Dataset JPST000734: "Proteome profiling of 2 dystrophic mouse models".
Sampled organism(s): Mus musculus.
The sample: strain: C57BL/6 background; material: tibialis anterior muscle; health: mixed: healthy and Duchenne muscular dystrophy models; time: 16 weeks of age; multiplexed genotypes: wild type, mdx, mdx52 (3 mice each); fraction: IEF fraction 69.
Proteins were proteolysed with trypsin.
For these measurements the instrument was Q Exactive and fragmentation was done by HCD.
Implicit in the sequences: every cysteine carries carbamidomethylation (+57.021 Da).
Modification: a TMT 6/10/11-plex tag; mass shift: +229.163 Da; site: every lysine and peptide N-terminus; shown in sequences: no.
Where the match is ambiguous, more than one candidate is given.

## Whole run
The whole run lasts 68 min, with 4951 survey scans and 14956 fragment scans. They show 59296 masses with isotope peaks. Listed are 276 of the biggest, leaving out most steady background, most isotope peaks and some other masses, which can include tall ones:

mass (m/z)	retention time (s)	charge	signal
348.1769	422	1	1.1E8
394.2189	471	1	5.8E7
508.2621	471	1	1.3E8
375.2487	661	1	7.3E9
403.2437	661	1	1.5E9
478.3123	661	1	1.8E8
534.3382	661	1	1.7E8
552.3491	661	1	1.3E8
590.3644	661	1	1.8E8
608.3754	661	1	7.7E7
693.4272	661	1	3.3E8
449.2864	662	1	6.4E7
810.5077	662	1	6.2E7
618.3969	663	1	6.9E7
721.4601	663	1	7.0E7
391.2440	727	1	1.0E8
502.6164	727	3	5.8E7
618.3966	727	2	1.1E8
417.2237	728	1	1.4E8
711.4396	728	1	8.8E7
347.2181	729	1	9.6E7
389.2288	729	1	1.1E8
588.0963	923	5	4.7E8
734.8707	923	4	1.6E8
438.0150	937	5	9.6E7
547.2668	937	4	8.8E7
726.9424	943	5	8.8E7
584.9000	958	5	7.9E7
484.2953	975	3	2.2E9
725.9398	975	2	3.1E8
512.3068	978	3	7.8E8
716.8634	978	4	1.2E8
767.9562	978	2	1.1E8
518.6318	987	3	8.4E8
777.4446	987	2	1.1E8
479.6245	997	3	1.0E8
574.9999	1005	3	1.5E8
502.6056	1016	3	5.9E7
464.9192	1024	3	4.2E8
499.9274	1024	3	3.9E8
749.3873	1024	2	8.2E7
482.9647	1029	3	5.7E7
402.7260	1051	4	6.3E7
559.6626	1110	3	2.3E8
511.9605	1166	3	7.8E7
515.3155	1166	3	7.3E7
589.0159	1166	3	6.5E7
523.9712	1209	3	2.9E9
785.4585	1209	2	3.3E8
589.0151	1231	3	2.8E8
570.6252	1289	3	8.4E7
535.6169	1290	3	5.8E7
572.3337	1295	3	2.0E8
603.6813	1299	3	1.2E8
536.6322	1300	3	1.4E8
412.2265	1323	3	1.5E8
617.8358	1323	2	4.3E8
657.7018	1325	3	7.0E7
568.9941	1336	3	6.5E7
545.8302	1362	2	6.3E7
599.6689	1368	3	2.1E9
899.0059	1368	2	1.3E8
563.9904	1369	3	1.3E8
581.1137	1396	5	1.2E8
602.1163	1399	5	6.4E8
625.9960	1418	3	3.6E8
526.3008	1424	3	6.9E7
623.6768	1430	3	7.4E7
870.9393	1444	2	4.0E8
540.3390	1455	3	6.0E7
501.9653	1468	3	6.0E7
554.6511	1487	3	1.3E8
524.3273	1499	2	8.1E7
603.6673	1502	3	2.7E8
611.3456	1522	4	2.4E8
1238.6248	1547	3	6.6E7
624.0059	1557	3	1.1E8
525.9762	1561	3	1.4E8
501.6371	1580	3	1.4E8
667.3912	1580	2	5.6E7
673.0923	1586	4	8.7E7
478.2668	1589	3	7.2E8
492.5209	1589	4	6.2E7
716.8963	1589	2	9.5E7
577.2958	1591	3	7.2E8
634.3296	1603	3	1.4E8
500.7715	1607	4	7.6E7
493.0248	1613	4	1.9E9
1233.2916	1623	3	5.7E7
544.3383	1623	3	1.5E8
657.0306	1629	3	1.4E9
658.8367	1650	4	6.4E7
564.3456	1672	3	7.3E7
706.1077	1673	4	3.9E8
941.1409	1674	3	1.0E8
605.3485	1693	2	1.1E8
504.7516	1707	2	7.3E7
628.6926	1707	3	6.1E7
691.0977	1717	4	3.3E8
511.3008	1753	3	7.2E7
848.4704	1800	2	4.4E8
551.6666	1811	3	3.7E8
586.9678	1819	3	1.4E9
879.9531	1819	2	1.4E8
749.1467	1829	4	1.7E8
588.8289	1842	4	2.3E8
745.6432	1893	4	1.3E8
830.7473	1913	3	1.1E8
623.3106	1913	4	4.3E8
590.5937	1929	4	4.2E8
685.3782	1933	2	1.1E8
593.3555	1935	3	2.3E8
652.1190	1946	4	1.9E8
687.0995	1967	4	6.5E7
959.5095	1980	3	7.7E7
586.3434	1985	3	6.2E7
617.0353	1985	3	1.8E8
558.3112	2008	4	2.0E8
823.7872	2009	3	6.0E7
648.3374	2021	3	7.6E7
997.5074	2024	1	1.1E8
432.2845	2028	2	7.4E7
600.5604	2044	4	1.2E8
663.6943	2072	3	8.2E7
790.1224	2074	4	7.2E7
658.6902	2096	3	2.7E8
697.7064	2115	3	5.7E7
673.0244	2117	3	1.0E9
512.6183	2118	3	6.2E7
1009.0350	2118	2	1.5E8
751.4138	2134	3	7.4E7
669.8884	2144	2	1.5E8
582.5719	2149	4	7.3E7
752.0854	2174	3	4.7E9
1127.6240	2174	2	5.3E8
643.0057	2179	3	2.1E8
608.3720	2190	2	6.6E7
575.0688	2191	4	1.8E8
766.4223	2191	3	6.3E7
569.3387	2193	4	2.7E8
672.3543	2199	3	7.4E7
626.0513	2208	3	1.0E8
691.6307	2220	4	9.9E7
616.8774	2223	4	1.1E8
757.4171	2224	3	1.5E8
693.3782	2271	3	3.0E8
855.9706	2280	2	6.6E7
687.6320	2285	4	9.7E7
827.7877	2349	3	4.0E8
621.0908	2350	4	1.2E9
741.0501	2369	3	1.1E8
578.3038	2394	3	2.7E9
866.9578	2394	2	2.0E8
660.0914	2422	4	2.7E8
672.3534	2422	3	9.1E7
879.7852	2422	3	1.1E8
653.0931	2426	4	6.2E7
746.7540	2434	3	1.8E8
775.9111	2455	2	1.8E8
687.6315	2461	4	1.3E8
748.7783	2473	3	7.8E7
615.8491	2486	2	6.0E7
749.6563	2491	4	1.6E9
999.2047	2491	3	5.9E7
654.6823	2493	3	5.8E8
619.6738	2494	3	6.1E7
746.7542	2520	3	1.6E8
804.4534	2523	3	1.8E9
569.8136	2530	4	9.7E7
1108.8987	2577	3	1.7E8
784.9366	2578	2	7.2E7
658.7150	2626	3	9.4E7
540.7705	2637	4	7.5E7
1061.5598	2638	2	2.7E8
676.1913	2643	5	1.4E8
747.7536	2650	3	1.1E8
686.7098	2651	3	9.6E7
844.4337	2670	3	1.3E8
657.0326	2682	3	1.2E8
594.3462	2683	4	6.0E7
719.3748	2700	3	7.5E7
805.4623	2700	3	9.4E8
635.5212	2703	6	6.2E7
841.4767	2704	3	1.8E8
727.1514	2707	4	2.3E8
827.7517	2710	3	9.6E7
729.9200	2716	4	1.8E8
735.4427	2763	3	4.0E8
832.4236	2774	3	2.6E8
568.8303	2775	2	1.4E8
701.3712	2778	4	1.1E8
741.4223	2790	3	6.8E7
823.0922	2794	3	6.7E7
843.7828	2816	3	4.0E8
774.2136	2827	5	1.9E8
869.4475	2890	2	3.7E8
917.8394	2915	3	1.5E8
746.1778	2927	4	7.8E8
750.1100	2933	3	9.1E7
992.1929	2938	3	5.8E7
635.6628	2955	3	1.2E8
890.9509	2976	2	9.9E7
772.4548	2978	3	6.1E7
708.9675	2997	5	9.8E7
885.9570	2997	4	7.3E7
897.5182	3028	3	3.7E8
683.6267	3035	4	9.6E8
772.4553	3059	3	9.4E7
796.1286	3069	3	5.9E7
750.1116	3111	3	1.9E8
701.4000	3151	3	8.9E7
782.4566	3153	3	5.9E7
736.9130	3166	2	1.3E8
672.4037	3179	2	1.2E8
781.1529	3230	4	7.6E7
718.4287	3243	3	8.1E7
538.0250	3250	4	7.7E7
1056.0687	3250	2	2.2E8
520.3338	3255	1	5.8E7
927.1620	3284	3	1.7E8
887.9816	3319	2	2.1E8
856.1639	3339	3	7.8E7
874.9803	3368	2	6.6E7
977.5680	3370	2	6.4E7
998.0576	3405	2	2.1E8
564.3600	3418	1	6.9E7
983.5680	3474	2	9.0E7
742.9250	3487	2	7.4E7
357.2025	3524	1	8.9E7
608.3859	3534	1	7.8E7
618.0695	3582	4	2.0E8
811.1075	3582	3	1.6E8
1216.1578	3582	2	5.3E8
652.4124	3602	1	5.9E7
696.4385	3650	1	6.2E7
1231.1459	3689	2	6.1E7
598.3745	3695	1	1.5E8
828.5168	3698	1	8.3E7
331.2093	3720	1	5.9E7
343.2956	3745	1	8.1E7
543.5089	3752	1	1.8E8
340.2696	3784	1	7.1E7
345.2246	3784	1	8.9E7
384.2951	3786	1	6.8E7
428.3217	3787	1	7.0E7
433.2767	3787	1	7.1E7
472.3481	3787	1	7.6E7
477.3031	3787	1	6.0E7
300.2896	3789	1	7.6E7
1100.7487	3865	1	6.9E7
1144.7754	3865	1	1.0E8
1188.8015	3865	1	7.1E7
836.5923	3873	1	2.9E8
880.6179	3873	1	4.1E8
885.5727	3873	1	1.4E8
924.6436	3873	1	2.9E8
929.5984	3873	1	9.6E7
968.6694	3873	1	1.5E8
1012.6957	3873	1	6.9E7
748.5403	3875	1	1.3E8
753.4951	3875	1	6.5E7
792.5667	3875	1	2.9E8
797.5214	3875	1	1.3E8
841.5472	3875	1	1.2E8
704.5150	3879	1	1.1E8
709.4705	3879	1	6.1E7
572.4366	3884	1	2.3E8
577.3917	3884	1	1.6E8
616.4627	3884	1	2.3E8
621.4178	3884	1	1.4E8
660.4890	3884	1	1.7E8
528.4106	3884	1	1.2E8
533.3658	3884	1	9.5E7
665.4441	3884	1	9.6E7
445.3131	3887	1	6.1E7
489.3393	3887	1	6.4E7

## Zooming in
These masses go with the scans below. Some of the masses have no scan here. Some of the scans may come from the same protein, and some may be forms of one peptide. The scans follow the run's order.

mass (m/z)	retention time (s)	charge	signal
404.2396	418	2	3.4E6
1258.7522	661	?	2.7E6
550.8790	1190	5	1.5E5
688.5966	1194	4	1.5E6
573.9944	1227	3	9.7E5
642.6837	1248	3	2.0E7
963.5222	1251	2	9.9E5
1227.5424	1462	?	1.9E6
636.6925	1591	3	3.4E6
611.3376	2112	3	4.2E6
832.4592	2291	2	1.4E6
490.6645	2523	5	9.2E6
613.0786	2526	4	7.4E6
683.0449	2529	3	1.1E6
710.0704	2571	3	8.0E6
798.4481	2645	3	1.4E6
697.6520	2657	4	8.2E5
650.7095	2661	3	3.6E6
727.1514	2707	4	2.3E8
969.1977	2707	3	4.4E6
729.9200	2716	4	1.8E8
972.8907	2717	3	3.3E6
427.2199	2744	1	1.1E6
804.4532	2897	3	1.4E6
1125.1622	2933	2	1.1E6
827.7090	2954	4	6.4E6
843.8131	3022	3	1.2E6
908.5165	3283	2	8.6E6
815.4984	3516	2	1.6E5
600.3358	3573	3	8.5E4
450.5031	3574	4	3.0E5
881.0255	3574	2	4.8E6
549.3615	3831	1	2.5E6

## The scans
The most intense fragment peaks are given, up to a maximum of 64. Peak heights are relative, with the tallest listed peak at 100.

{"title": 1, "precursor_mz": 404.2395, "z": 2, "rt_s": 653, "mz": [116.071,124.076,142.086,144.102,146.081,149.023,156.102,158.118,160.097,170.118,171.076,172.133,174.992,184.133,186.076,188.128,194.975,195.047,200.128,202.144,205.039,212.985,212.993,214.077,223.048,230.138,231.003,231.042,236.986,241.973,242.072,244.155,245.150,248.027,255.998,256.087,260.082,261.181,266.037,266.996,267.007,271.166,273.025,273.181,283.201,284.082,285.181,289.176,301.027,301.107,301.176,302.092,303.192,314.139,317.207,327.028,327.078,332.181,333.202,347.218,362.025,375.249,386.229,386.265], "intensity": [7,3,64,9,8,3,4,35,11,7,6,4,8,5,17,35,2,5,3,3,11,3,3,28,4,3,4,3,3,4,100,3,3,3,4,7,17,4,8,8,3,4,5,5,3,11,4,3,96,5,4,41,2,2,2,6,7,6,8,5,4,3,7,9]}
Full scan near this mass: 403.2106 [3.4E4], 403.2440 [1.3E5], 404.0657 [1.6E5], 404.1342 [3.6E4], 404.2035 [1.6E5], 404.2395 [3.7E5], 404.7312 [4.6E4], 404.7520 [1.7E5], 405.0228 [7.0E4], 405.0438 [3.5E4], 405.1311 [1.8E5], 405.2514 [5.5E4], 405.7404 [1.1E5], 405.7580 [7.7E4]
Annotation: none made
Peptide: not identified

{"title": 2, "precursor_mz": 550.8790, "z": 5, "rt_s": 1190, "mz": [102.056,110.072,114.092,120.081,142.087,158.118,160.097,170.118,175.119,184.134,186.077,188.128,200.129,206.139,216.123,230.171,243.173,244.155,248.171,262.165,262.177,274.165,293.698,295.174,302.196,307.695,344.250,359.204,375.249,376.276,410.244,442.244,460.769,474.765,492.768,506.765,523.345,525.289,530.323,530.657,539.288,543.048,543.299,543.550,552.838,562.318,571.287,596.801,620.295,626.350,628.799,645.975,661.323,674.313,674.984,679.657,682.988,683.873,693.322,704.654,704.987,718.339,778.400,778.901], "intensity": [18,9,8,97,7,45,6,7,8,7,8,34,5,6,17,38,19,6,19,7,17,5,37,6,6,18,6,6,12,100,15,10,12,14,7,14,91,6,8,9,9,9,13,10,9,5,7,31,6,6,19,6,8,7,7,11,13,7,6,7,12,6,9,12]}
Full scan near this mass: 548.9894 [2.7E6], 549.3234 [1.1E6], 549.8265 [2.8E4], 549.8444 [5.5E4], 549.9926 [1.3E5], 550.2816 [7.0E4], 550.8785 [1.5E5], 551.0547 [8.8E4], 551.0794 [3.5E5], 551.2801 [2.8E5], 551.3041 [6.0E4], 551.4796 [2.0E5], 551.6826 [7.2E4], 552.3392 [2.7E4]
Annotation:
102.06 → E immonium
110.07 → H immonium
120.08 → F immonium
230.17 → whole tag
262.18 → y2²⁺
376.28 → y1
442.24 → b5²⁺
506.77 → b6²⁺
523.35 → y2
562.32 → y7²⁺
571.29 → b7²⁺
626.35 → y8²⁺
628.80 → b8²⁺
661.32 → y14³⁺
693.32 → b9²⁺
Peptide: RHM(+15.99)VNEEDENQDRETVFK [high]
Protein: Nexilin (Nexn, Q7TPW1)

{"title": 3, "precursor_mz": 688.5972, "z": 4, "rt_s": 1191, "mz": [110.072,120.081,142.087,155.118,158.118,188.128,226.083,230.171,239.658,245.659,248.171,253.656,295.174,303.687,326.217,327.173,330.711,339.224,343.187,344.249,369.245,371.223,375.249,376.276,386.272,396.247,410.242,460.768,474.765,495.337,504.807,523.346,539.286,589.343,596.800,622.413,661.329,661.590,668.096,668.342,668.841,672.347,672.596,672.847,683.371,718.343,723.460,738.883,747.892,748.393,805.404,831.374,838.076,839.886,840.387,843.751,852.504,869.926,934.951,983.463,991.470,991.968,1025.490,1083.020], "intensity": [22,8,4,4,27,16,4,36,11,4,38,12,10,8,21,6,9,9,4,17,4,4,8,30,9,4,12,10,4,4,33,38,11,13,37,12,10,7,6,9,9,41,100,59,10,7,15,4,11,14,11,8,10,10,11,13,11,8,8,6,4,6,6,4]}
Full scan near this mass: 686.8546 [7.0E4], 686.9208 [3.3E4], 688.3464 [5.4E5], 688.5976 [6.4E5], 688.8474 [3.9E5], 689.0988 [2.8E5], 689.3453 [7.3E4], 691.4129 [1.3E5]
Annotation:
110.07 → H immonium
120.08 → F immonium
230.17 → whole tag
253.66 → b2-NH3²⁺
327.17 → b3-NH3²⁺
376.28 → y1
386.27 → b1
495.34 → a2
504.81 → y6²⁺
523.35 → y2
622.41 → y3
672.35 → prec-CH4SO⁴⁺
672.60 → prec-CH4SO⁴⁺ iso1
672.85 → prec-CH4SO⁴⁺ iso2
683.37 → y9²⁺
723.46 → y4
738.88 → y10-H2O²⁺
747.89 → y10²⁺
748.39 → y10²⁺ iso1
805.40 → y11²⁺
852.50 → y5
869.93 → y12²⁺
991.47 → y14²⁺
991.97 → y14²⁺ iso1
Peptide: RHM(+15.99)VNEEDENQDRETVFK picked at isotope +1 [fairly high]
Protein: Nexilin (Nexn, Q7TPW1)

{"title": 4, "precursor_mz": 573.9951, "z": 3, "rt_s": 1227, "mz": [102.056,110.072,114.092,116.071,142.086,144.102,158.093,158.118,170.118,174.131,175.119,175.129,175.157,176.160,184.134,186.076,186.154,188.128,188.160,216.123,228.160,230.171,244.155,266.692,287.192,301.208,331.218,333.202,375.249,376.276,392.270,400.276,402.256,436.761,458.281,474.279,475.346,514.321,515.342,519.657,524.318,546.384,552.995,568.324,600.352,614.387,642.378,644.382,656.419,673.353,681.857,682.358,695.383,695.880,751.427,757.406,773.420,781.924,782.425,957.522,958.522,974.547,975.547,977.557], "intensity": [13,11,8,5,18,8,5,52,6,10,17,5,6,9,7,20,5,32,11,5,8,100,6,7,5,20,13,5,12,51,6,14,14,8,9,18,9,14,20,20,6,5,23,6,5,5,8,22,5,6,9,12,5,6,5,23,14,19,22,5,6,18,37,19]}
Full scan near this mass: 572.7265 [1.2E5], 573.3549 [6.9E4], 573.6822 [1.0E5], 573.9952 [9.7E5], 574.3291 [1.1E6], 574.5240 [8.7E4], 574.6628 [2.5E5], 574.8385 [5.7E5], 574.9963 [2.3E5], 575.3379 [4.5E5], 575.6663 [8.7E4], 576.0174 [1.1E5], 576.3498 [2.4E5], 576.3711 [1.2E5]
Annotation:
102.06 → E immonium
230.17 → whole tag
266.69 → y2²⁺
331.22 → b1
376.28 → y1
402.26 → b2
474.28 → y6²⁺
515.34 → b3
568.32 → prec-NH3³⁺
644.38 → b4
695.38 → y10²⁺
695.88 → y10²⁺ iso1
773.42 → b5
Peptide: TAIEESQAERK [high]
Protein: Prolyl 3-hydroxylase 1 (P3h1, Q3V1T4)

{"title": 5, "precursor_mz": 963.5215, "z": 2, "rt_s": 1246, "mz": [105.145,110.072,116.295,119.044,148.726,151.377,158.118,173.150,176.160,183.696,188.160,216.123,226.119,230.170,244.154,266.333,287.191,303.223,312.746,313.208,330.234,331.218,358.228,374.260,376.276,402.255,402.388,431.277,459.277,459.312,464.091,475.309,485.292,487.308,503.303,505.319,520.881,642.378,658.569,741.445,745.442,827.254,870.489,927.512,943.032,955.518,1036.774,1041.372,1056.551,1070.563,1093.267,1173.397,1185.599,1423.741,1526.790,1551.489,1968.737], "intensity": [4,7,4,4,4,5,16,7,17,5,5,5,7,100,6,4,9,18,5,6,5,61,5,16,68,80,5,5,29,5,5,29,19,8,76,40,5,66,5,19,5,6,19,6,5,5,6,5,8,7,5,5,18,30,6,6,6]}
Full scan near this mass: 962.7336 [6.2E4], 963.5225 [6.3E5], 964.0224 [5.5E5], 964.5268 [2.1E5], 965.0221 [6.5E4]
Annotation:
110.07 → H immonium
226.12 → internal PQ
230.17 → whole tag
303.22 → a1
331.22 → b1
374.26 → a2
376.28 → y1
402.26 → b2
475.31 → a3
485.29 → b3-H2O
487.31 → y2-H2O
503.30 → b3
505.32 → y2
642.38 → y3
741.45 → y4
870.49 → y5
927.51 → b7
1056.55 → b8
1070.56 → y7
1185.60 → b9
1423.74 → y10
Peptide: TATPQQAQ(+0.98)EVHEK [high]
Protein: Triosephosphate isomerase (Tpi1, P17751)

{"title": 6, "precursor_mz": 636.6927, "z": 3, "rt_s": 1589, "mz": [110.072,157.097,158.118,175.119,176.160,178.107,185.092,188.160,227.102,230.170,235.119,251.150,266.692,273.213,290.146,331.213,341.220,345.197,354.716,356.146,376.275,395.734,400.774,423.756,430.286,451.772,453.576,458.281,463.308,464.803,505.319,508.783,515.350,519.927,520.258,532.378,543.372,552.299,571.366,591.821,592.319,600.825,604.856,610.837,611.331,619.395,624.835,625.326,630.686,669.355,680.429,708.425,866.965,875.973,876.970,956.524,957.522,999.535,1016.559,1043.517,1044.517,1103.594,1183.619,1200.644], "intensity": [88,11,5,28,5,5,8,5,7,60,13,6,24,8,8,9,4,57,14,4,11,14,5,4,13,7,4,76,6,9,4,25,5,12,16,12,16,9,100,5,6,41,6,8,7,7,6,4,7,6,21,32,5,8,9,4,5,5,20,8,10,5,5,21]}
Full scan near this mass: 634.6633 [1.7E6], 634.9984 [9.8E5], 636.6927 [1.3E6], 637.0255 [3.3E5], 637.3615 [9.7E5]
Annotation:
110.07 → H immonium
157.10 → internal PS-CO
175.12 → y1
185.09 → internal PS
227.10 → internal PE
230.17 → whole tag
235.12 → internal HP
251.15 → internal LH
266.69 → y2²⁺
331.21 → y3²⁺
345.20 → b1
354.72 → b4²⁺
356.15 → internal PEE
395.73 → y4²⁺
430.29 → a2
458.28 → b2
508.78 → y6²⁺
515.35 → y2-NH3
532.38 → y2
543.37 → a3
552.30 → y7²⁺
571.37 → b3
591.82 → y8-H2O²⁺
592.32 → y8-H2O²⁺ iso1
600.83 → y8²⁺
630.69 → prec-H2O³⁺
669.36 → y9²⁺
680.43 → a4
708.43 → b4
999.54 → y6-NH3
1016.56 → y6
1103.59 → y7
1183.62 → y8-NH3
1200.64 → y8
Peptide: DLLHPSPEEEKR [high]
Protein: Small ribosomal subunit protein eS27 (Rps27, Q6ZWU9)

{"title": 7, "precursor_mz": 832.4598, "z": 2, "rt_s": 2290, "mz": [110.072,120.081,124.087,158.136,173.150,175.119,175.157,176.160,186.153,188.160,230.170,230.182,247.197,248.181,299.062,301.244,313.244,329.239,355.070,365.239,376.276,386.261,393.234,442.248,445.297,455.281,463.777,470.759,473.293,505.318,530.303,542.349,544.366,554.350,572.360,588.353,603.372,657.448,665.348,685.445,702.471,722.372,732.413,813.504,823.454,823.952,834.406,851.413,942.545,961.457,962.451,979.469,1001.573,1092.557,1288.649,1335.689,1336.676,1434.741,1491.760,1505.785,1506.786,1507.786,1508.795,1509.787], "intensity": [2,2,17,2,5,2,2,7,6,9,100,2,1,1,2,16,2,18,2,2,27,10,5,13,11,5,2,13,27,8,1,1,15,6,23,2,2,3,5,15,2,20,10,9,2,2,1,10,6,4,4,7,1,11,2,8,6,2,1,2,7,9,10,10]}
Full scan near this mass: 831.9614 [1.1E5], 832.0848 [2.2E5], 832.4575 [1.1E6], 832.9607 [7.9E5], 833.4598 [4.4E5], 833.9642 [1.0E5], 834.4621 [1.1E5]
Annotation:
230.17 → whole tag
301.24 → a1
329.24 → b1
376.28 → y1
386.26 → b2
445.30 → a3
455.28 → b3-H2O
473.29 → b3
505.32 → y2
544.37 → a4
554.35 → b4-H2O
572.36 → b4
657.45 → a5
665.35 → y3
685.45 → b5
722.37 → y4
813.50 → b6
823.45 → prec-H2O²⁺
823.95 → prec-NH3²⁺
851.41 → y5
942.55 → b7
961.46 → y6-H2O
962.45 → y6-NH3
979.47 → y6
1092.56 → y7
1288.65 → b10
1335.69 → y10
Peptide: VGSVLQEGCEK [high]
Protein: Succinate dehydrogenase [ubiquinone] flavoprotein subunit, mitochondrial (Sdha, Q8K2B3)

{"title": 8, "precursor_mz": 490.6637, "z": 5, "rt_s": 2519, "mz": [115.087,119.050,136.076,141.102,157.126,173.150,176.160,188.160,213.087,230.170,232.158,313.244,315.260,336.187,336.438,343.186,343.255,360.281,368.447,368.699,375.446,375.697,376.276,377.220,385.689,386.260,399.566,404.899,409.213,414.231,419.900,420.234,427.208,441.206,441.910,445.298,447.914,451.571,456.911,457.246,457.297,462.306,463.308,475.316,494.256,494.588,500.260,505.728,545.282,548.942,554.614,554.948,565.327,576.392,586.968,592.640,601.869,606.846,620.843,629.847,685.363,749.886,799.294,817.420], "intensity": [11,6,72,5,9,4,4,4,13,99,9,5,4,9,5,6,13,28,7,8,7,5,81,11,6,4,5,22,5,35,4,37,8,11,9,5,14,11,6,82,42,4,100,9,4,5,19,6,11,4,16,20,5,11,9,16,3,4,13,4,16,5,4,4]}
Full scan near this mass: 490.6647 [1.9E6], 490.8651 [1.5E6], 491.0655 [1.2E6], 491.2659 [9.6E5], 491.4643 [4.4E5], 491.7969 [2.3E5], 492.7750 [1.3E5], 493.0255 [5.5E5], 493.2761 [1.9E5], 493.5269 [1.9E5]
Annotation:
136.08 → Y immonium
230.17 → whole tag
232.16 → y2²⁺
315.26 → a1
343.26 → b1
376.28 → y1
445.30 → y2-H2O
457.30 → b2
463.31 → y2
576.39 → y3
601.87 → b6²⁺
685.36 → b7²⁺
749.89 → b8²⁺
Peptide: LNYKPQEEYPDLSK with a calcium ion in place of two protons (+37.947 Da); the site is not settled [fairly high]
Protein: Creatine kinase M-type (Ckm, P07310)

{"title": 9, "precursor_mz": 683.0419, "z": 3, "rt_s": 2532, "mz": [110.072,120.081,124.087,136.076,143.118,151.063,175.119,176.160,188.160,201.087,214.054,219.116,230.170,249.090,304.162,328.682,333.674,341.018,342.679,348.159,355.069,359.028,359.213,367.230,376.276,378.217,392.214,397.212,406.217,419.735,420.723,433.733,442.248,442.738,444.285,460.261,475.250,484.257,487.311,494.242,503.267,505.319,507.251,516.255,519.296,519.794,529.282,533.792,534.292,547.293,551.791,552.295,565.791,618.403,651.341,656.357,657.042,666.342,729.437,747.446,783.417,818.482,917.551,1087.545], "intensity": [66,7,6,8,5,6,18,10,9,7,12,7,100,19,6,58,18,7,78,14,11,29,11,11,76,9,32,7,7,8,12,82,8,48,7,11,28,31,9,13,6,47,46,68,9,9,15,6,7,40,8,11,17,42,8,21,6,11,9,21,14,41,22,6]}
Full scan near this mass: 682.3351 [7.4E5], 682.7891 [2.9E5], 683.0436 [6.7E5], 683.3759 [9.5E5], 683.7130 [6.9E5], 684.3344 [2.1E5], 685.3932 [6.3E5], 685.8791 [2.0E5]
Annotation:
110.07 → H immonium
201.09 → internal AE
230.17 → whole tag
249.09 → internal TM(+15.99)
333.67 → b4-H2O²⁺
342.68 → b4²⁺
348.16 → internal VTM(+15.99)
359.21 → b1
376.28 → y1
392.21 → b5²⁺
433.73 → b6-H2O²⁺
442.25 → b2-H2O
442.74 → b6²⁺
460.26 → b2
487.31 → y2-H2O
505.32 → y2
507.25 → b7-H2O²⁺
516.26 → b7²⁺
519.30 → a3
529.28 → b3-H2O
547.29 → b3
565.79 → b8²⁺
618.40 → y3
666.34 → b4-H2O
729.44 → y4-H2O
747.45 → y4
783.42 → b5
818.48 → y5
917.55 → y6
Peptide: ETSHVTM(+15.99)VVAELEK [high]
Protein: E3 ubiquitin-protein transferase MAEA (Maea, Q4VC33)

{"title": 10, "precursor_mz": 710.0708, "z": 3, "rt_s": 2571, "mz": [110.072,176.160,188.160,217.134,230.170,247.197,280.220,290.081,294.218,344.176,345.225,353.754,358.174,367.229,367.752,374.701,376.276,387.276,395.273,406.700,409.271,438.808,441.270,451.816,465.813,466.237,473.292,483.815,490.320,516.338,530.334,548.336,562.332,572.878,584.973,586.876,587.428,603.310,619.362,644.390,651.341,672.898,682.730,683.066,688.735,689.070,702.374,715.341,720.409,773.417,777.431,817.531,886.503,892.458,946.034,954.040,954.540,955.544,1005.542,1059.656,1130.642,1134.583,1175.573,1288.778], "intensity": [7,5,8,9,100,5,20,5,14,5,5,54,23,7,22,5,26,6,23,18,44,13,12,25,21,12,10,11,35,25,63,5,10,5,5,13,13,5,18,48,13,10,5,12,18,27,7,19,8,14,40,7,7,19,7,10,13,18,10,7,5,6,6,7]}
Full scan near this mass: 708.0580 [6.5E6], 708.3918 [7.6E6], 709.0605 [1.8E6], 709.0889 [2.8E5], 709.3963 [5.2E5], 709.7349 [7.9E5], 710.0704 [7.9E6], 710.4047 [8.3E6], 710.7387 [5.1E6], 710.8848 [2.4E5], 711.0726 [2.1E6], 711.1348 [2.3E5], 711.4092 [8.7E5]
Annotation:
230.17 → whole tag
294.22 → b1²⁺
367.75 → b2²⁺
376.28 → y1
441.27 → b3²⁺
473.29 → y2-NH3
490.32 → y2
562.33 → b5²⁺
587.43 → b1
619.36 → y3
688.74 → prec-CH4SO³⁺
689.07 → prec-CH4SO³⁺ iso1
720.41 → y4
777.43 → y5
817.53 → b3-CH4SO
892.46 → y6
1005.54 → y7
1059.66 → b5-CH4SO
1134.58 → y8
Peptide: KFM(+15.99)IELDGTENK [high]
Protein: Beta-enolase (Eno3, P21550)

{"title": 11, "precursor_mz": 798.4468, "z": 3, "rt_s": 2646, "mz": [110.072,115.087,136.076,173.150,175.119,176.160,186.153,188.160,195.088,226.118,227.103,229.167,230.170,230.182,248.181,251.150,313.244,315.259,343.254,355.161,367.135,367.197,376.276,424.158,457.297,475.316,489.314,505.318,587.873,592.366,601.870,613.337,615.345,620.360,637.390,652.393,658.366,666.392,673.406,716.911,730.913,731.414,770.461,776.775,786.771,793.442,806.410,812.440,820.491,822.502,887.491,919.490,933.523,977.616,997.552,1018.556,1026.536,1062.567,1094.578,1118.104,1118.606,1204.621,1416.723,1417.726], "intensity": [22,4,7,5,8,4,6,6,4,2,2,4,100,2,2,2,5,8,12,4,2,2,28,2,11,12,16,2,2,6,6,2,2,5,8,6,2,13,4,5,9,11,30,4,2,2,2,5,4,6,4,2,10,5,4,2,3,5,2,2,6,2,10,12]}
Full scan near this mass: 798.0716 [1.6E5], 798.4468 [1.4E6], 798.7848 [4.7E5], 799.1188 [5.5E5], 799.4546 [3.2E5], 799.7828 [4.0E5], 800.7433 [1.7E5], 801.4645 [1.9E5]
Relative to scan 8, the neutral mass is about 55.96 Da lighter. Recurring here: scan 8's b1, b2, b6²⁺ and y1.
Annotation:
136.08 → Y immonium
230.17 → whole tag
315.26 → a1
343.25 → b1
355.16 → internal PQE
376.28 → y1
457.30 → b2
489.31 → b4²⁺
592.37 → a3
601.87 → b6²⁺
620.36 → b3
666.39 → b7²⁺
673.41 → y4
730.91 → b8²⁺
731.41 → b8²⁺ iso1
770.46 → y5
812.44 → b9²⁺
887.49 → y11²⁺
933.52 → y6
977.62 → b4
1062.57 → y7
1416.72 → y10
1417.73 → y10 iso1
Peptide: LNYKPQEEYPD(-18.01)LSK [medium]; LNYKPQEEYPDLS(-18.01)K [very low]
These differ only in where the modification sits.
Protein: Creatine kinase M-type (Ckm, P07310)

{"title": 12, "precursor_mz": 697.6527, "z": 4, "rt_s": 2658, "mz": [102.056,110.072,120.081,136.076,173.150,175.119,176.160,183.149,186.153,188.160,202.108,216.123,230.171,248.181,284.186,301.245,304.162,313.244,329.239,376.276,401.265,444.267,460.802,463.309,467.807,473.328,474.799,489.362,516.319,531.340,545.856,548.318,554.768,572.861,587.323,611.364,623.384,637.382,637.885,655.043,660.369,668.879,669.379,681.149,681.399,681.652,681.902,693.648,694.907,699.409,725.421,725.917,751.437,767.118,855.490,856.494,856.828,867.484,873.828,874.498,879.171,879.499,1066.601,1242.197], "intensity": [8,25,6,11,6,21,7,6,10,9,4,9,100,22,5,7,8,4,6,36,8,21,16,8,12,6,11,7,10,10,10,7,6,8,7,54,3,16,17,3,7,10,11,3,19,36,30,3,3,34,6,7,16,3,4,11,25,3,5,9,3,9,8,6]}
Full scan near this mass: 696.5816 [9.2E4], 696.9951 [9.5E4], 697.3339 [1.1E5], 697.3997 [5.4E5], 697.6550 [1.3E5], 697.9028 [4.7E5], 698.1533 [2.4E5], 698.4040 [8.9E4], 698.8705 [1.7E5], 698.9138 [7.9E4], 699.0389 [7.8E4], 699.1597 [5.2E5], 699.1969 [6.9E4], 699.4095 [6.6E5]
Annotation:
102.06 → E immonium
120.08 → F immonium
230.17 → whole tag
301.25 → a1
329.24 → b1
376.28 → y1
401.27 → b3²⁺
444.27 → b2
463.31 → y2
467.81 → y4²⁺
474.80 → b4²⁺
548.32 → b5²⁺
611.36 → y7²⁺
660.37 → b7-H2O²⁺
668.88 → y8²⁺
669.38 → b7²⁺
681.40 → prec-CH4SO⁴⁺
681.65 → prec-CH4SO⁴⁺ iso1
681.90 → prec-CH4SO⁴⁺ iso2
725.42 → y9²⁺
725.92 → b8²⁺
Peptide: VDKFM(+15.99)IELDGTENKSK picked at isotope +1 [high]
Protein: Beta-enolase (Eno3, P21550)

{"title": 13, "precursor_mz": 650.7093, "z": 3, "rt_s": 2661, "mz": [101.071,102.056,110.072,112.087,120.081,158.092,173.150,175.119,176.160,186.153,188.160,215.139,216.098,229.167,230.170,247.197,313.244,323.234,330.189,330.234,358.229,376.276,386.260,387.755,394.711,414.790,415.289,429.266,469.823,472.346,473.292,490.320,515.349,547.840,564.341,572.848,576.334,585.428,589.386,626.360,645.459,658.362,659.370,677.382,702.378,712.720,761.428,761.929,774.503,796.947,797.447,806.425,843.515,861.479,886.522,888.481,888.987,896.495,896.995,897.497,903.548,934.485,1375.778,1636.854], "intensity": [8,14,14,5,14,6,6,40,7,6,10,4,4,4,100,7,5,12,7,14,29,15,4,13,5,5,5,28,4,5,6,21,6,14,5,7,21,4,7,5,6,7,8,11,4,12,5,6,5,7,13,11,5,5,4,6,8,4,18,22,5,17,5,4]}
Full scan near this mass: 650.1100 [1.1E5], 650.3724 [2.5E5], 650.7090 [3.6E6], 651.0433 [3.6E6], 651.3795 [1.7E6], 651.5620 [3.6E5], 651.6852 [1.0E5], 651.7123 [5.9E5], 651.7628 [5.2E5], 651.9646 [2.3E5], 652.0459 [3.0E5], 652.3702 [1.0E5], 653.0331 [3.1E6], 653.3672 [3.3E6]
Annotation: none made
Peptide: no confident match

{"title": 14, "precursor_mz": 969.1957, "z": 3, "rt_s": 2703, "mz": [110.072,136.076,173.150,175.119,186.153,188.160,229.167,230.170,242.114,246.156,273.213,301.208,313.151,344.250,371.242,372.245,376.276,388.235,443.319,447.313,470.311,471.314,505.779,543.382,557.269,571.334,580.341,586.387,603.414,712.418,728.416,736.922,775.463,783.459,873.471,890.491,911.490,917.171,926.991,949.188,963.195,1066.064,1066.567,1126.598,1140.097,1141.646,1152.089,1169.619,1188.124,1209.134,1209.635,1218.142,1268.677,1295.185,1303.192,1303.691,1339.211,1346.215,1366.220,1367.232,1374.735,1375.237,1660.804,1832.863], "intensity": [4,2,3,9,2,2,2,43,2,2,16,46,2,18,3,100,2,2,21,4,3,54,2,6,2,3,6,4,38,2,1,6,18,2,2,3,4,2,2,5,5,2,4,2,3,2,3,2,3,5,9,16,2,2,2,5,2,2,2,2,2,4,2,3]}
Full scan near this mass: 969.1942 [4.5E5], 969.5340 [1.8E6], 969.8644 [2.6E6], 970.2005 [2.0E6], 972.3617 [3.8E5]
Annotation:
136.08 → Y immonium
175.12 → y1
230.17 → whole tag
242.11 → internal PSG
246.16 → y2
273.21 → a1
301.21 → b1
313.15 → internal PSGA
344.25 → a2
372.25 → b2
388.24 → y5²⁺
443.32 → a3
471.31 → b3
571.33 → y8-H2O²⁺
580.34 → y8²⁺
586.39 → y3-NH3
603.41 → y3
712.42 → b6
728.42 → y11-NH3²⁺
736.92 → y11²⁺
775.46 → y5
783.46 → b7
873.47 → y6-NH3
890.49 → y6
963.20 → prec-H2O³⁺
1066.06 → b19²⁺
1066.57 → b19²⁺ iso1
1141.65 → b11
1152.09 → b21²⁺
1169.62 → y20²⁺
1209.13 → y21-H2O²⁺
1209.64 → y21-NH3²⁺
1218.14 → y21²⁺
1303.19 → y23²⁺
1303.69 → y23²⁺ iso1
Peptide: AAVPSGASTGIYEALELRDGDKAR [high]
Protein: Beta-enolase (Eno3, P21550)

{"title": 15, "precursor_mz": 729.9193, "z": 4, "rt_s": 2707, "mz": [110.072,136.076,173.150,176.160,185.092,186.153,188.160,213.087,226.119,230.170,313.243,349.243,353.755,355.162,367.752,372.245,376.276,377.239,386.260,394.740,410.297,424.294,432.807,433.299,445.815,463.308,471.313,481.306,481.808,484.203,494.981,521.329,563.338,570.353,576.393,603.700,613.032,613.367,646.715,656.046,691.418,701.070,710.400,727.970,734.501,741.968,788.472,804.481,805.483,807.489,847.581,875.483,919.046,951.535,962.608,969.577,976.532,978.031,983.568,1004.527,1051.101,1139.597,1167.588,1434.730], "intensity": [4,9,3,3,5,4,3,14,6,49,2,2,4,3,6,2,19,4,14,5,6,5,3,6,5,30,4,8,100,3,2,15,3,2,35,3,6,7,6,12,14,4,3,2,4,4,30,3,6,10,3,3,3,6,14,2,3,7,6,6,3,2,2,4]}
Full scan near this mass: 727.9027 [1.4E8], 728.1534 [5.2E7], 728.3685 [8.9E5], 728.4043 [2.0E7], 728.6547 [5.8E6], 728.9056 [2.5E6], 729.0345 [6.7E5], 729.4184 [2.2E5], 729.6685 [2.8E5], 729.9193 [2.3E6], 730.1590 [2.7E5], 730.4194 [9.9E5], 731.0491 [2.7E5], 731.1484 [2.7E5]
Compared with scan 8, this peptide measures about 467.37 Da heavier. Recurring here: scan 8's y1, y2 and y3. Moved by the same mass, divided by the ion's charge: that scan's b7²⁺ to 919.05 (b9²⁺ here), b8²⁺ to 983.57 (b10²⁺ here).
Annotation:
136.08 → Y immonium
185.09 → internal PD-CO
213.09 → internal PD
226.12 → internal PQ
230.17 → whole tag
349.24 → a1
355.16 → internal PQE
367.75 → b2²⁺
376.28 → y1
377.24 → b1
394.74 → y5²⁺
424.29 → b3²⁺
463.31 → y2
481.81 → b4²⁺
484.20 → internal PQEE
494.98 → b6³⁺
521.33 → internal YK
563.34 → b5²⁺
576.39 → y3
613.03 → b9³⁺
613.37 → b9³⁺ iso1
656.05 → b10³⁺
691.42 → y4
710.40 → b11³⁺
734.50 → b2
741.97 → b6²⁺
788.47 → y5
847.58 → b3
919.05 → b9²⁺
951.54 → y6
962.61 → b4
978.03 → y12²⁺
983.57 → b10²⁺
1434.73 → y10
Peptide: FKLN(+0.98)YKPQEEYPDLSK [high]
Protein: Creatine kinase M-type (Ckm, P07310)

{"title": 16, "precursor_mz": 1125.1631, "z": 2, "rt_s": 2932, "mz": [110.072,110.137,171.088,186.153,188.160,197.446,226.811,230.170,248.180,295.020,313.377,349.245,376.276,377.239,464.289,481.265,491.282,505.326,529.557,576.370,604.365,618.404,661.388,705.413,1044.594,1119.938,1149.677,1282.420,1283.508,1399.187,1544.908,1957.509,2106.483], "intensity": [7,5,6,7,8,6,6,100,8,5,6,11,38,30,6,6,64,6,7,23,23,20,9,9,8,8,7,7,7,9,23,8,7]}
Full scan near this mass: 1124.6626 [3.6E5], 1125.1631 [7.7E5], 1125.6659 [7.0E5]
Annotation:
230.17 → whole tag
349.25 → a1
376.28 → y1
377.24 → b1
491.28 → b2
576.37 → a3
604.37 → b3
618.40 → y3
705.41 → b4
1044.59 → b7
Peptide: FNITPEIKNDIEK picked at isotope +1 [fairly high]
Protein: Carnitine O-acetyltransferase (Crat, P47934)

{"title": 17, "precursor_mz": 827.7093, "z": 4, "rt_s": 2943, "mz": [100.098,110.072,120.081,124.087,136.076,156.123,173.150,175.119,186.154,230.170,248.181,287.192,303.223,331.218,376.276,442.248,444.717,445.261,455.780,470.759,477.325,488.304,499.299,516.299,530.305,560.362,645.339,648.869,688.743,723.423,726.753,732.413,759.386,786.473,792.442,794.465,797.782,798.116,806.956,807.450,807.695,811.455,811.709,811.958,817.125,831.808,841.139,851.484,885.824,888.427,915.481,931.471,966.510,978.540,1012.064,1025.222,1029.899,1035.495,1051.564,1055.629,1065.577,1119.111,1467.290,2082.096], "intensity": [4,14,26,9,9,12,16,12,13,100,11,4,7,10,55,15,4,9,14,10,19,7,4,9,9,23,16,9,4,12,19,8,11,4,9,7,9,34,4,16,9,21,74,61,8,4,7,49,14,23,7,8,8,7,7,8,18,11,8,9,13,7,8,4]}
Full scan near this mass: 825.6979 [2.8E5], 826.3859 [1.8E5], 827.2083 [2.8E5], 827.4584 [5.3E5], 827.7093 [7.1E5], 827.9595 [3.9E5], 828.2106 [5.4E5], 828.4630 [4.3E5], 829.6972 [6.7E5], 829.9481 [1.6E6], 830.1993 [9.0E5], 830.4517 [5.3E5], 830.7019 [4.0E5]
Annotation:
120.08 → F immonium
136.08 → Y immonium
230.17 → whole tag
303.22 → a1
331.22 → b1
376.28 → y1
445.26 → b2
477.33 → y2
488.30 → a3
516.30 → b3
560.36 → y3-CH4SO
645.34 → b4
723.42 → y4-CH4SO
726.75 → b13³⁺
759.39 → b5
794.47 → y5-CH4SO
798.12 → b15³⁺
811.46 → prec-CH4SO⁴⁺
811.71 → prec-CH4SO⁴⁺ iso1
811.96 → prec-CH4SO⁴⁺ iso2
817.13 → b16³⁺
851.48 → y6-CH4SO
888.43 → b6
915.48 → y6
966.51 → y7-CH4SO
1035.50 → b7
1065.58 → y8-CH4SO
Peptide: TNAENEFVTIKKDVDGAYM(+15.99)TK picked at isotope +1 [high]
Protein: Keratin, type II cytoskeletal 1 (KRT1, P04264, Homo sapiens) (or a close relative), a common contaminant

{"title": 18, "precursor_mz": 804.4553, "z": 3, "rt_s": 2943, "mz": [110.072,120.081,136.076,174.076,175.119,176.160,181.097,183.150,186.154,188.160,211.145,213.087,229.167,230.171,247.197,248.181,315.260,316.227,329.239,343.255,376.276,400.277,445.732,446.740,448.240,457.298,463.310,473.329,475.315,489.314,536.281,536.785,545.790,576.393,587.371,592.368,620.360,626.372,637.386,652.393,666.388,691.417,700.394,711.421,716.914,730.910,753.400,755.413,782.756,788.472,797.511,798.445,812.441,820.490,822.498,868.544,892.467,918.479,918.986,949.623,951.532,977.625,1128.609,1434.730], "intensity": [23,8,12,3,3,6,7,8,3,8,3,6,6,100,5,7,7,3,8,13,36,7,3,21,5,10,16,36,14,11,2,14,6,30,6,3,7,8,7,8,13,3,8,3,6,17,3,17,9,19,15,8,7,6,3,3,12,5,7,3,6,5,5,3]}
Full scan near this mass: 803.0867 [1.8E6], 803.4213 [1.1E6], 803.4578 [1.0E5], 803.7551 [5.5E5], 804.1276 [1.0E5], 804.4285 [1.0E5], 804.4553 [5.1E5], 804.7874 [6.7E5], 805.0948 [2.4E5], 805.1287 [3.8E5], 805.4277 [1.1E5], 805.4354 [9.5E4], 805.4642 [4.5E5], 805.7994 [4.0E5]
Against scan 8, this peptide measures about 37.94 Da lighter. The peaks in common include that scan's b1, b2, y1, y2 and y3. Shifted by that mass, divided by the ion's charge: that scan's b7²⁺ to 666.39, b8²⁺ to 730.91.
Annotation:
136.08 → Y immonium
230.17 → whole tag
315.26 → a1
343.26 → b1
376.28 → y1
457.30 → b2
463.31 → y2
489.31 → b4²⁺
576.39 → y3
592.37 → a3
620.36 → b3
666.39 → b7²⁺
691.42 → y4
730.91 → b8²⁺
788.47 → y5
798.45 → prec-H2O³⁺
812.44 → b9²⁺
918.48 → b11²⁺
918.99 → b11²⁺ iso1
949.62 → a4
951.53 → y6
977.63 → b4
1434.73 → y10
Peptide: LNYKPQEEYPDLSK [high]
Protein: Creatine kinase M-type (Ckm, P07310)

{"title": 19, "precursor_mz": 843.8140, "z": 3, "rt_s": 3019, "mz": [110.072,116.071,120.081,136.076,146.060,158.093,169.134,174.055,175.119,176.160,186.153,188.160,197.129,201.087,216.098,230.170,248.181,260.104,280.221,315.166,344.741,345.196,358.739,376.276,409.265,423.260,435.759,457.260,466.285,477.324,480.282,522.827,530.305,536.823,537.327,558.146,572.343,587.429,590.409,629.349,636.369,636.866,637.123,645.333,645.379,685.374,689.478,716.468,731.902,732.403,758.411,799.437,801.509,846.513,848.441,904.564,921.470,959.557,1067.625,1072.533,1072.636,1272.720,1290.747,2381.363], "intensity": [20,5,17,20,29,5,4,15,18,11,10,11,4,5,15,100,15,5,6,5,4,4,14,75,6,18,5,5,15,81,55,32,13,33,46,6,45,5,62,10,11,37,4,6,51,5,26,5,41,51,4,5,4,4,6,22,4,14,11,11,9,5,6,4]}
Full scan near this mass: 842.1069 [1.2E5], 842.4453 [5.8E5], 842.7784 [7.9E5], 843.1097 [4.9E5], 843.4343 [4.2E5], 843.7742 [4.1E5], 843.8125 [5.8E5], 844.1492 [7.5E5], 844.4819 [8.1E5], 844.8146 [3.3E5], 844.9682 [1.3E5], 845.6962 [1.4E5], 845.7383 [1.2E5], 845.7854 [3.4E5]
Annotation:
136.08 → Y immonium
201.09 → internal AE
216.10 → internal SQ
230.17 → whole tag
315.17 → internal SQV
358.74 → b2²⁺
376.28 → y1
423.26 → b3²⁺
477.32 → y2
480.28 → b4²⁺
536.82 → b5²⁺
572.34 → b6²⁺
587.43 → b1
590.41 → y3
629.35 → y8²⁺
636.87 → b7²⁺
689.48 → y4
716.47 → b2
731.90 → b8²⁺
732.40 → b8²⁺ iso1
848.44 → b10-NH3²⁺
904.56 → y6
959.56 → b4
1067.63 → y7
1072.64 → b5
1272.72 → b7
Peptide: KEENLAEW(+3.99)YSQVITK [fairly high]
Protein: Bifunctional glutamate/proline--tRNA ligase (Eprs1, Q8CGC7)

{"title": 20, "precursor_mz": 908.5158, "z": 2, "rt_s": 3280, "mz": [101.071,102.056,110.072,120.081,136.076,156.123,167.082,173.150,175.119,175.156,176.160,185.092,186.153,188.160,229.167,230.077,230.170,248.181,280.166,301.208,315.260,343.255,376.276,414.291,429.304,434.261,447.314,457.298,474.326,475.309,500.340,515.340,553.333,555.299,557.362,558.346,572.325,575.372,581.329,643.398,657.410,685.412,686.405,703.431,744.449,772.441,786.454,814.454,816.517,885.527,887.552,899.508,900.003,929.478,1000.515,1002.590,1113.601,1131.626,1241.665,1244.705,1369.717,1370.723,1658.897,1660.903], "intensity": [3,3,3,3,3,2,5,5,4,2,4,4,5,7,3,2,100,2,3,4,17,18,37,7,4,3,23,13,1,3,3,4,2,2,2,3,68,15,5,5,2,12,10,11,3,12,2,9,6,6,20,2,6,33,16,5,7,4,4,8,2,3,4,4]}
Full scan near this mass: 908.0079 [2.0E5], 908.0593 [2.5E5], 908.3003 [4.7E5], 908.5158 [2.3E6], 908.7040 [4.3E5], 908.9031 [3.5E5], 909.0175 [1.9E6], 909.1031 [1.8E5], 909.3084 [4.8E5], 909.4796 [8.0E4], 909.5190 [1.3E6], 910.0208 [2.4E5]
Annotation:
101.07 → Q immonium
102.06 → E immonium
230.08 → internal ND
230.17 → whole tag
315.26 → a1
343.26 → b1
376.28 → y1
429.30 → a2
447.31 → y2
457.30 → b2
555.30 → b3-NH3
557.36 → y3-H2O
558.35 → y3-NH3
572.33 → b3
575.37 → y3
657.41 → a4
685.41 → b4
686.41 → y4-NH3
703.43 → y4
786.45 → a5
814.45 → b5
816.52 → y5
887.55 → y6
899.51 → prec-H2O²⁺
900.00 → prec-NH3²⁺
929.48 → b6
1000.52 → b7
1113.60 → b8
1131.63 → y8
1241.67 → b9
1244.71 → y9
1369.72 → b10
1370.72 → b10 iso1
Peptide: LNDLEDALQQAK [high]
Protein: Keratin, type II cytoskeletal 1 (KRT1, P04264, Homo sapiens) (or a close relative), a common contaminant

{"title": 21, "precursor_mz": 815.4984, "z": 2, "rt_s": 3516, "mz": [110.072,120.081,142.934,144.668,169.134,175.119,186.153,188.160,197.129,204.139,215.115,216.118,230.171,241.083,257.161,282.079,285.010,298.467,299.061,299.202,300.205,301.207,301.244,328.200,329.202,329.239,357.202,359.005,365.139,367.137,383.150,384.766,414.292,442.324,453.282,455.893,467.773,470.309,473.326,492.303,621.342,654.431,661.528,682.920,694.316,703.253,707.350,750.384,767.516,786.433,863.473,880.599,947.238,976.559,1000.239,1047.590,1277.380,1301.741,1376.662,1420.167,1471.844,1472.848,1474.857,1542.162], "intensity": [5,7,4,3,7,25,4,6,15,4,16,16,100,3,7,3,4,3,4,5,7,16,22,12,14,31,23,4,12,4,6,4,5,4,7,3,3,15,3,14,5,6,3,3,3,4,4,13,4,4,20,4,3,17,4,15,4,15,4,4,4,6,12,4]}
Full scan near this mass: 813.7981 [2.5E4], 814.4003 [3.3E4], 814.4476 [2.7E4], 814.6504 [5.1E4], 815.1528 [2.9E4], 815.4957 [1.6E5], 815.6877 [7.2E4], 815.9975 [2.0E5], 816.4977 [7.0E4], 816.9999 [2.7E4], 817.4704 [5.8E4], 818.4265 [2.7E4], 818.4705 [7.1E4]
Annotation:
175.12 → y1
230.17 → whole tag
257.16 → y2-NH3
301.24 → a1
329.24 → b1
453.28 → y4-NH3
470.31 → y4
492.30 → b2
621.34 → b3
654.43 → y6
750.38 → b4
767.52 → y7
863.47 → b5
880.60 → y8
976.56 → b6
1047.59 → b7
1301.74 → y11
Peptide: VYEELLAIPVVR [fairly high]
Protein: Bifunctional glutamate/proline--tRNA ligase (Eprs1, Q8CGC7)

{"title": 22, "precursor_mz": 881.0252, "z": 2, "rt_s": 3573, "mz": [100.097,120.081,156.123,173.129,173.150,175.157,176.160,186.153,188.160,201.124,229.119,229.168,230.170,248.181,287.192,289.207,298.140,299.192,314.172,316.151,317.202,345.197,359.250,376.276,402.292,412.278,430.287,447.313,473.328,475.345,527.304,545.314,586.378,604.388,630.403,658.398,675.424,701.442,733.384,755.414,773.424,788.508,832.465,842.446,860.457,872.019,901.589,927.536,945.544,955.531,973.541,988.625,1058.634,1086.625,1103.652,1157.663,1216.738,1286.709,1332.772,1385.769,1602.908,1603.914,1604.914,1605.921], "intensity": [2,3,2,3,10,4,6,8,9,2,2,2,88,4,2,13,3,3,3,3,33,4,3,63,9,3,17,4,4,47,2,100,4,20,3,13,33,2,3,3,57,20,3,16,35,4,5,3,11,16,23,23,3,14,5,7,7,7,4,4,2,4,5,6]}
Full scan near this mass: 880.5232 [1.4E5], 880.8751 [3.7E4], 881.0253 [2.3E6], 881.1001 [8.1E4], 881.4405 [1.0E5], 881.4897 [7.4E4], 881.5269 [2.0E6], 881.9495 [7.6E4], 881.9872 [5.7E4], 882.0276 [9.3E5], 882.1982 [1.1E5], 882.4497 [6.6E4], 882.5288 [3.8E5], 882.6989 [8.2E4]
Annotation:
173.13 → internal SI-CO
201.12 → internal SI
229.12 → internal LD
230.17 → whole tag
289.21 → a1
298.14 → internal LDS-H2O
314.17 → internal IAE
316.15 → internal LDS
317.20 → b1
359.25 → y1-NH3
376.28 → y1
402.29 → a2
412.28 → b2-H2O
430.29 → b2
475.35 → y2
527.30 → b3-H2O
545.31 → b3
586.38 → y3-H2O
604.39 → y3
630.40 → a4
658.40 → b4
675.42 → y4
755.41 → b5-H2O
773.42 → b5
788.51 → y5
832.47 → a6
842.45 → b6-H2O
860.46 → b6
872.02 → prec-H2O²⁺
901.59 → y6
945.54 → a7
955.53 → b7-H2O
973.54 → b7
988.63 → y7
1058.63 → a8
1086.63 → b8
1103.65 → y8
1157.66 → b9
1216.74 → y9
1286.71 → b10
1385.77 → b11
Peptide: SLDLDSIIAEVK [high]
Protein: Keratin, type II cytoskeletal 1 (KRT1, P04264, Homo sapiens) (or a close relative), a common contaminant

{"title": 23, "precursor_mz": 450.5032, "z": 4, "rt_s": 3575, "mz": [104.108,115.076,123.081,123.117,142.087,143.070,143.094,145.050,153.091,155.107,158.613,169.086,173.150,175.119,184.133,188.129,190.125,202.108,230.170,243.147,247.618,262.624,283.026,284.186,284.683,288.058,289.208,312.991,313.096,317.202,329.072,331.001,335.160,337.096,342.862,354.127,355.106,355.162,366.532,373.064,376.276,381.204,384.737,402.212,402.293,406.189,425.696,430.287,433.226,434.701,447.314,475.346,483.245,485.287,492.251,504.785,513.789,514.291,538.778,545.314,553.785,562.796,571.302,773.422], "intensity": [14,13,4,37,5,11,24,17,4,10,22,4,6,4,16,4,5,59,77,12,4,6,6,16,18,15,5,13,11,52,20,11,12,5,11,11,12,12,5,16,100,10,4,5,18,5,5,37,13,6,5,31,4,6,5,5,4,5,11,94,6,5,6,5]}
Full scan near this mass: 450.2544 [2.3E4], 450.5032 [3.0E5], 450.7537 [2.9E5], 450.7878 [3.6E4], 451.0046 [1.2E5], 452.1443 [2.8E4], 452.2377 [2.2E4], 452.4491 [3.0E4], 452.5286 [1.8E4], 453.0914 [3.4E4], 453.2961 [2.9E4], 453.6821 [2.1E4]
Against scan 22, the neutral mass is about 37.95 Da heavier. Shared peaks include that scan's b1, b2, b3, b5, y1 and y2.
Annotation:
230.17 → whole tag
289.21 → a1
317.20 → b1
376.28 → y1
402.29 → a2
430.29 → b2
475.35 → y2
504.79 → y7-H2O²⁺
513.79 → y7²⁺
514.29 → y7²⁺ iso1
545.31 → b3
571.30 → y8²⁺
773.42 → b5
Peptide: SLDLDSIIAEVK plus a calcium ion in place of two protons (+37.947 Da), site not determined [fairly high]
Protein: Keratin, type II cytoskeletal 1 (KRT1, P04264, Homo sapiens) (or a close relative), a common contaminant

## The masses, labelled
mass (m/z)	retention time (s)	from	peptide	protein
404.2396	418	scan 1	no label	-
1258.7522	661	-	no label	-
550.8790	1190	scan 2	RHM(+15.99)VNEEDENQDRETVFK	Nexn
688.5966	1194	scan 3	RHM(+15.99)VNEEDENQDRETVFK picked at isotope +1	Nexn
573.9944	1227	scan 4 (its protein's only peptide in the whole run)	TAIEESQAERK	P3h1 (rests on one peptide)
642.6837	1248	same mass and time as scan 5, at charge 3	TATPQQAQ(+0.98)EVHEK	Tpi1
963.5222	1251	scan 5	TATPQQAQ(+0.98)EVHEK	Tpi1
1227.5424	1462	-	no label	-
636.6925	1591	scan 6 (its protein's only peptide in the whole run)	DLLHPSPEEEKR	Rps27 (rests on one peptide)
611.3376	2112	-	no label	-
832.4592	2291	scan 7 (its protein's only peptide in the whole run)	VGSVLQEGCEK	Sdha (rests on one peptide)
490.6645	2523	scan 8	LNYKPQEEYPDLSK with a calcium ion in place of two protons (+37.947 Da) (unlocalised)	Ckm
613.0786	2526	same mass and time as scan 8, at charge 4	LNYKPQEEYPDLSK, carrying a calcium ion in place of two protons (+37.947 Da) at an undetermined site	Ckm
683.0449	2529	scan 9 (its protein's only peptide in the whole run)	ETSHVTM(+15.99)VVAELEK	Maea (rests on one peptide)
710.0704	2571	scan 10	KFM(+15.99)IELDGTENK	Eno3
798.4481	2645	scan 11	LNYKPQEEYPD(-18.01)LSK (site uncertain)	Ckm
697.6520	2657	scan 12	VDKFM(+15.99)IELDGTENKSK picked at isotope +1	Eno3
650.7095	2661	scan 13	no label	-
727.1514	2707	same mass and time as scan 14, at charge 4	AAVPSGASTGIYEALELRDGDKAR	Eno3
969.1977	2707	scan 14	AAVPSGASTGIYEALELRDGDKAR	Eno3
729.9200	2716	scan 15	FKLN(+0.98)YKPQEEYPDLSK	Ckm
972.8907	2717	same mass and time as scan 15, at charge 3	FKLN(+0.98)YKPQEEYPDLSK	Ckm
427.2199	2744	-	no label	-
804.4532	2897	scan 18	LNYKPQEEYPDLSK	Ckm
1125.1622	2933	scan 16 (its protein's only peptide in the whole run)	FNITPEIKNDIEK picked at isotope +1	Crat (rests on one peptide)
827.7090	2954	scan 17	TNAENEFVTIKKDVDGAYM(+15.99)TK picked at isotope +1	KRT1 of Homo sapiens (or a close relative), a contaminant
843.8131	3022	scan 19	KEENLAEW(+3.99)YSQVITK	Eprs1
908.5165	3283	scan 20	LNDLEDALQQAK	KRT1 of Homo sapiens (or a close relative), a contaminant
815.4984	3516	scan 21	VYEELLAIPVVR	Eprs1
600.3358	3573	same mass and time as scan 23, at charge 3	SLDLDSIIAEVK, carrying a calcium ion in place of two protons (+37.947 Da) at an undetermined site	KRT1 of Homo sapiens (or a close relative), a contaminant
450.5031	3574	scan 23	SLDLDSIIAEVK + a calcium ion in place of two protons (+37.947 Da) (site open)	KRT1 of Homo sapiens (or a close relative), a contaminant
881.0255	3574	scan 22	SLDLDSIIAEVK	KRT1 of Homo sapiens (or a close relative), a contaminant
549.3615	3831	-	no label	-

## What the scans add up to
- Scans 8, 11, 15 and 18: 2 peptides of Creatine kinase M-type (Ckm, P07310). These scans cover residues 10-25 of its 381 residues.
- Scans 10, 12 and 14: 3 peptides of Beta-enolase (Eno3, P21550). These scans cover residues 33-56 and 90-105 of its 434 residues.
- Scans 17, 20, 22 and 23: 3 peptides of Keratin, type II cytoskeletal 1 (KRT1, P04264, Homo sapiens), a common contaminant. These scans cover residues 278-298, 344-355 and 444-455 of its 644 residues. 1 of the peptides could also come from a close relative.
- Scans 19 and 21: 2 peptides of Bifunctional glutamate/proline--tRNA ligase (Eprs1, Q8CGC7). These scans cover residues 1020-1034 and 1196-1207 of its 1512 residues.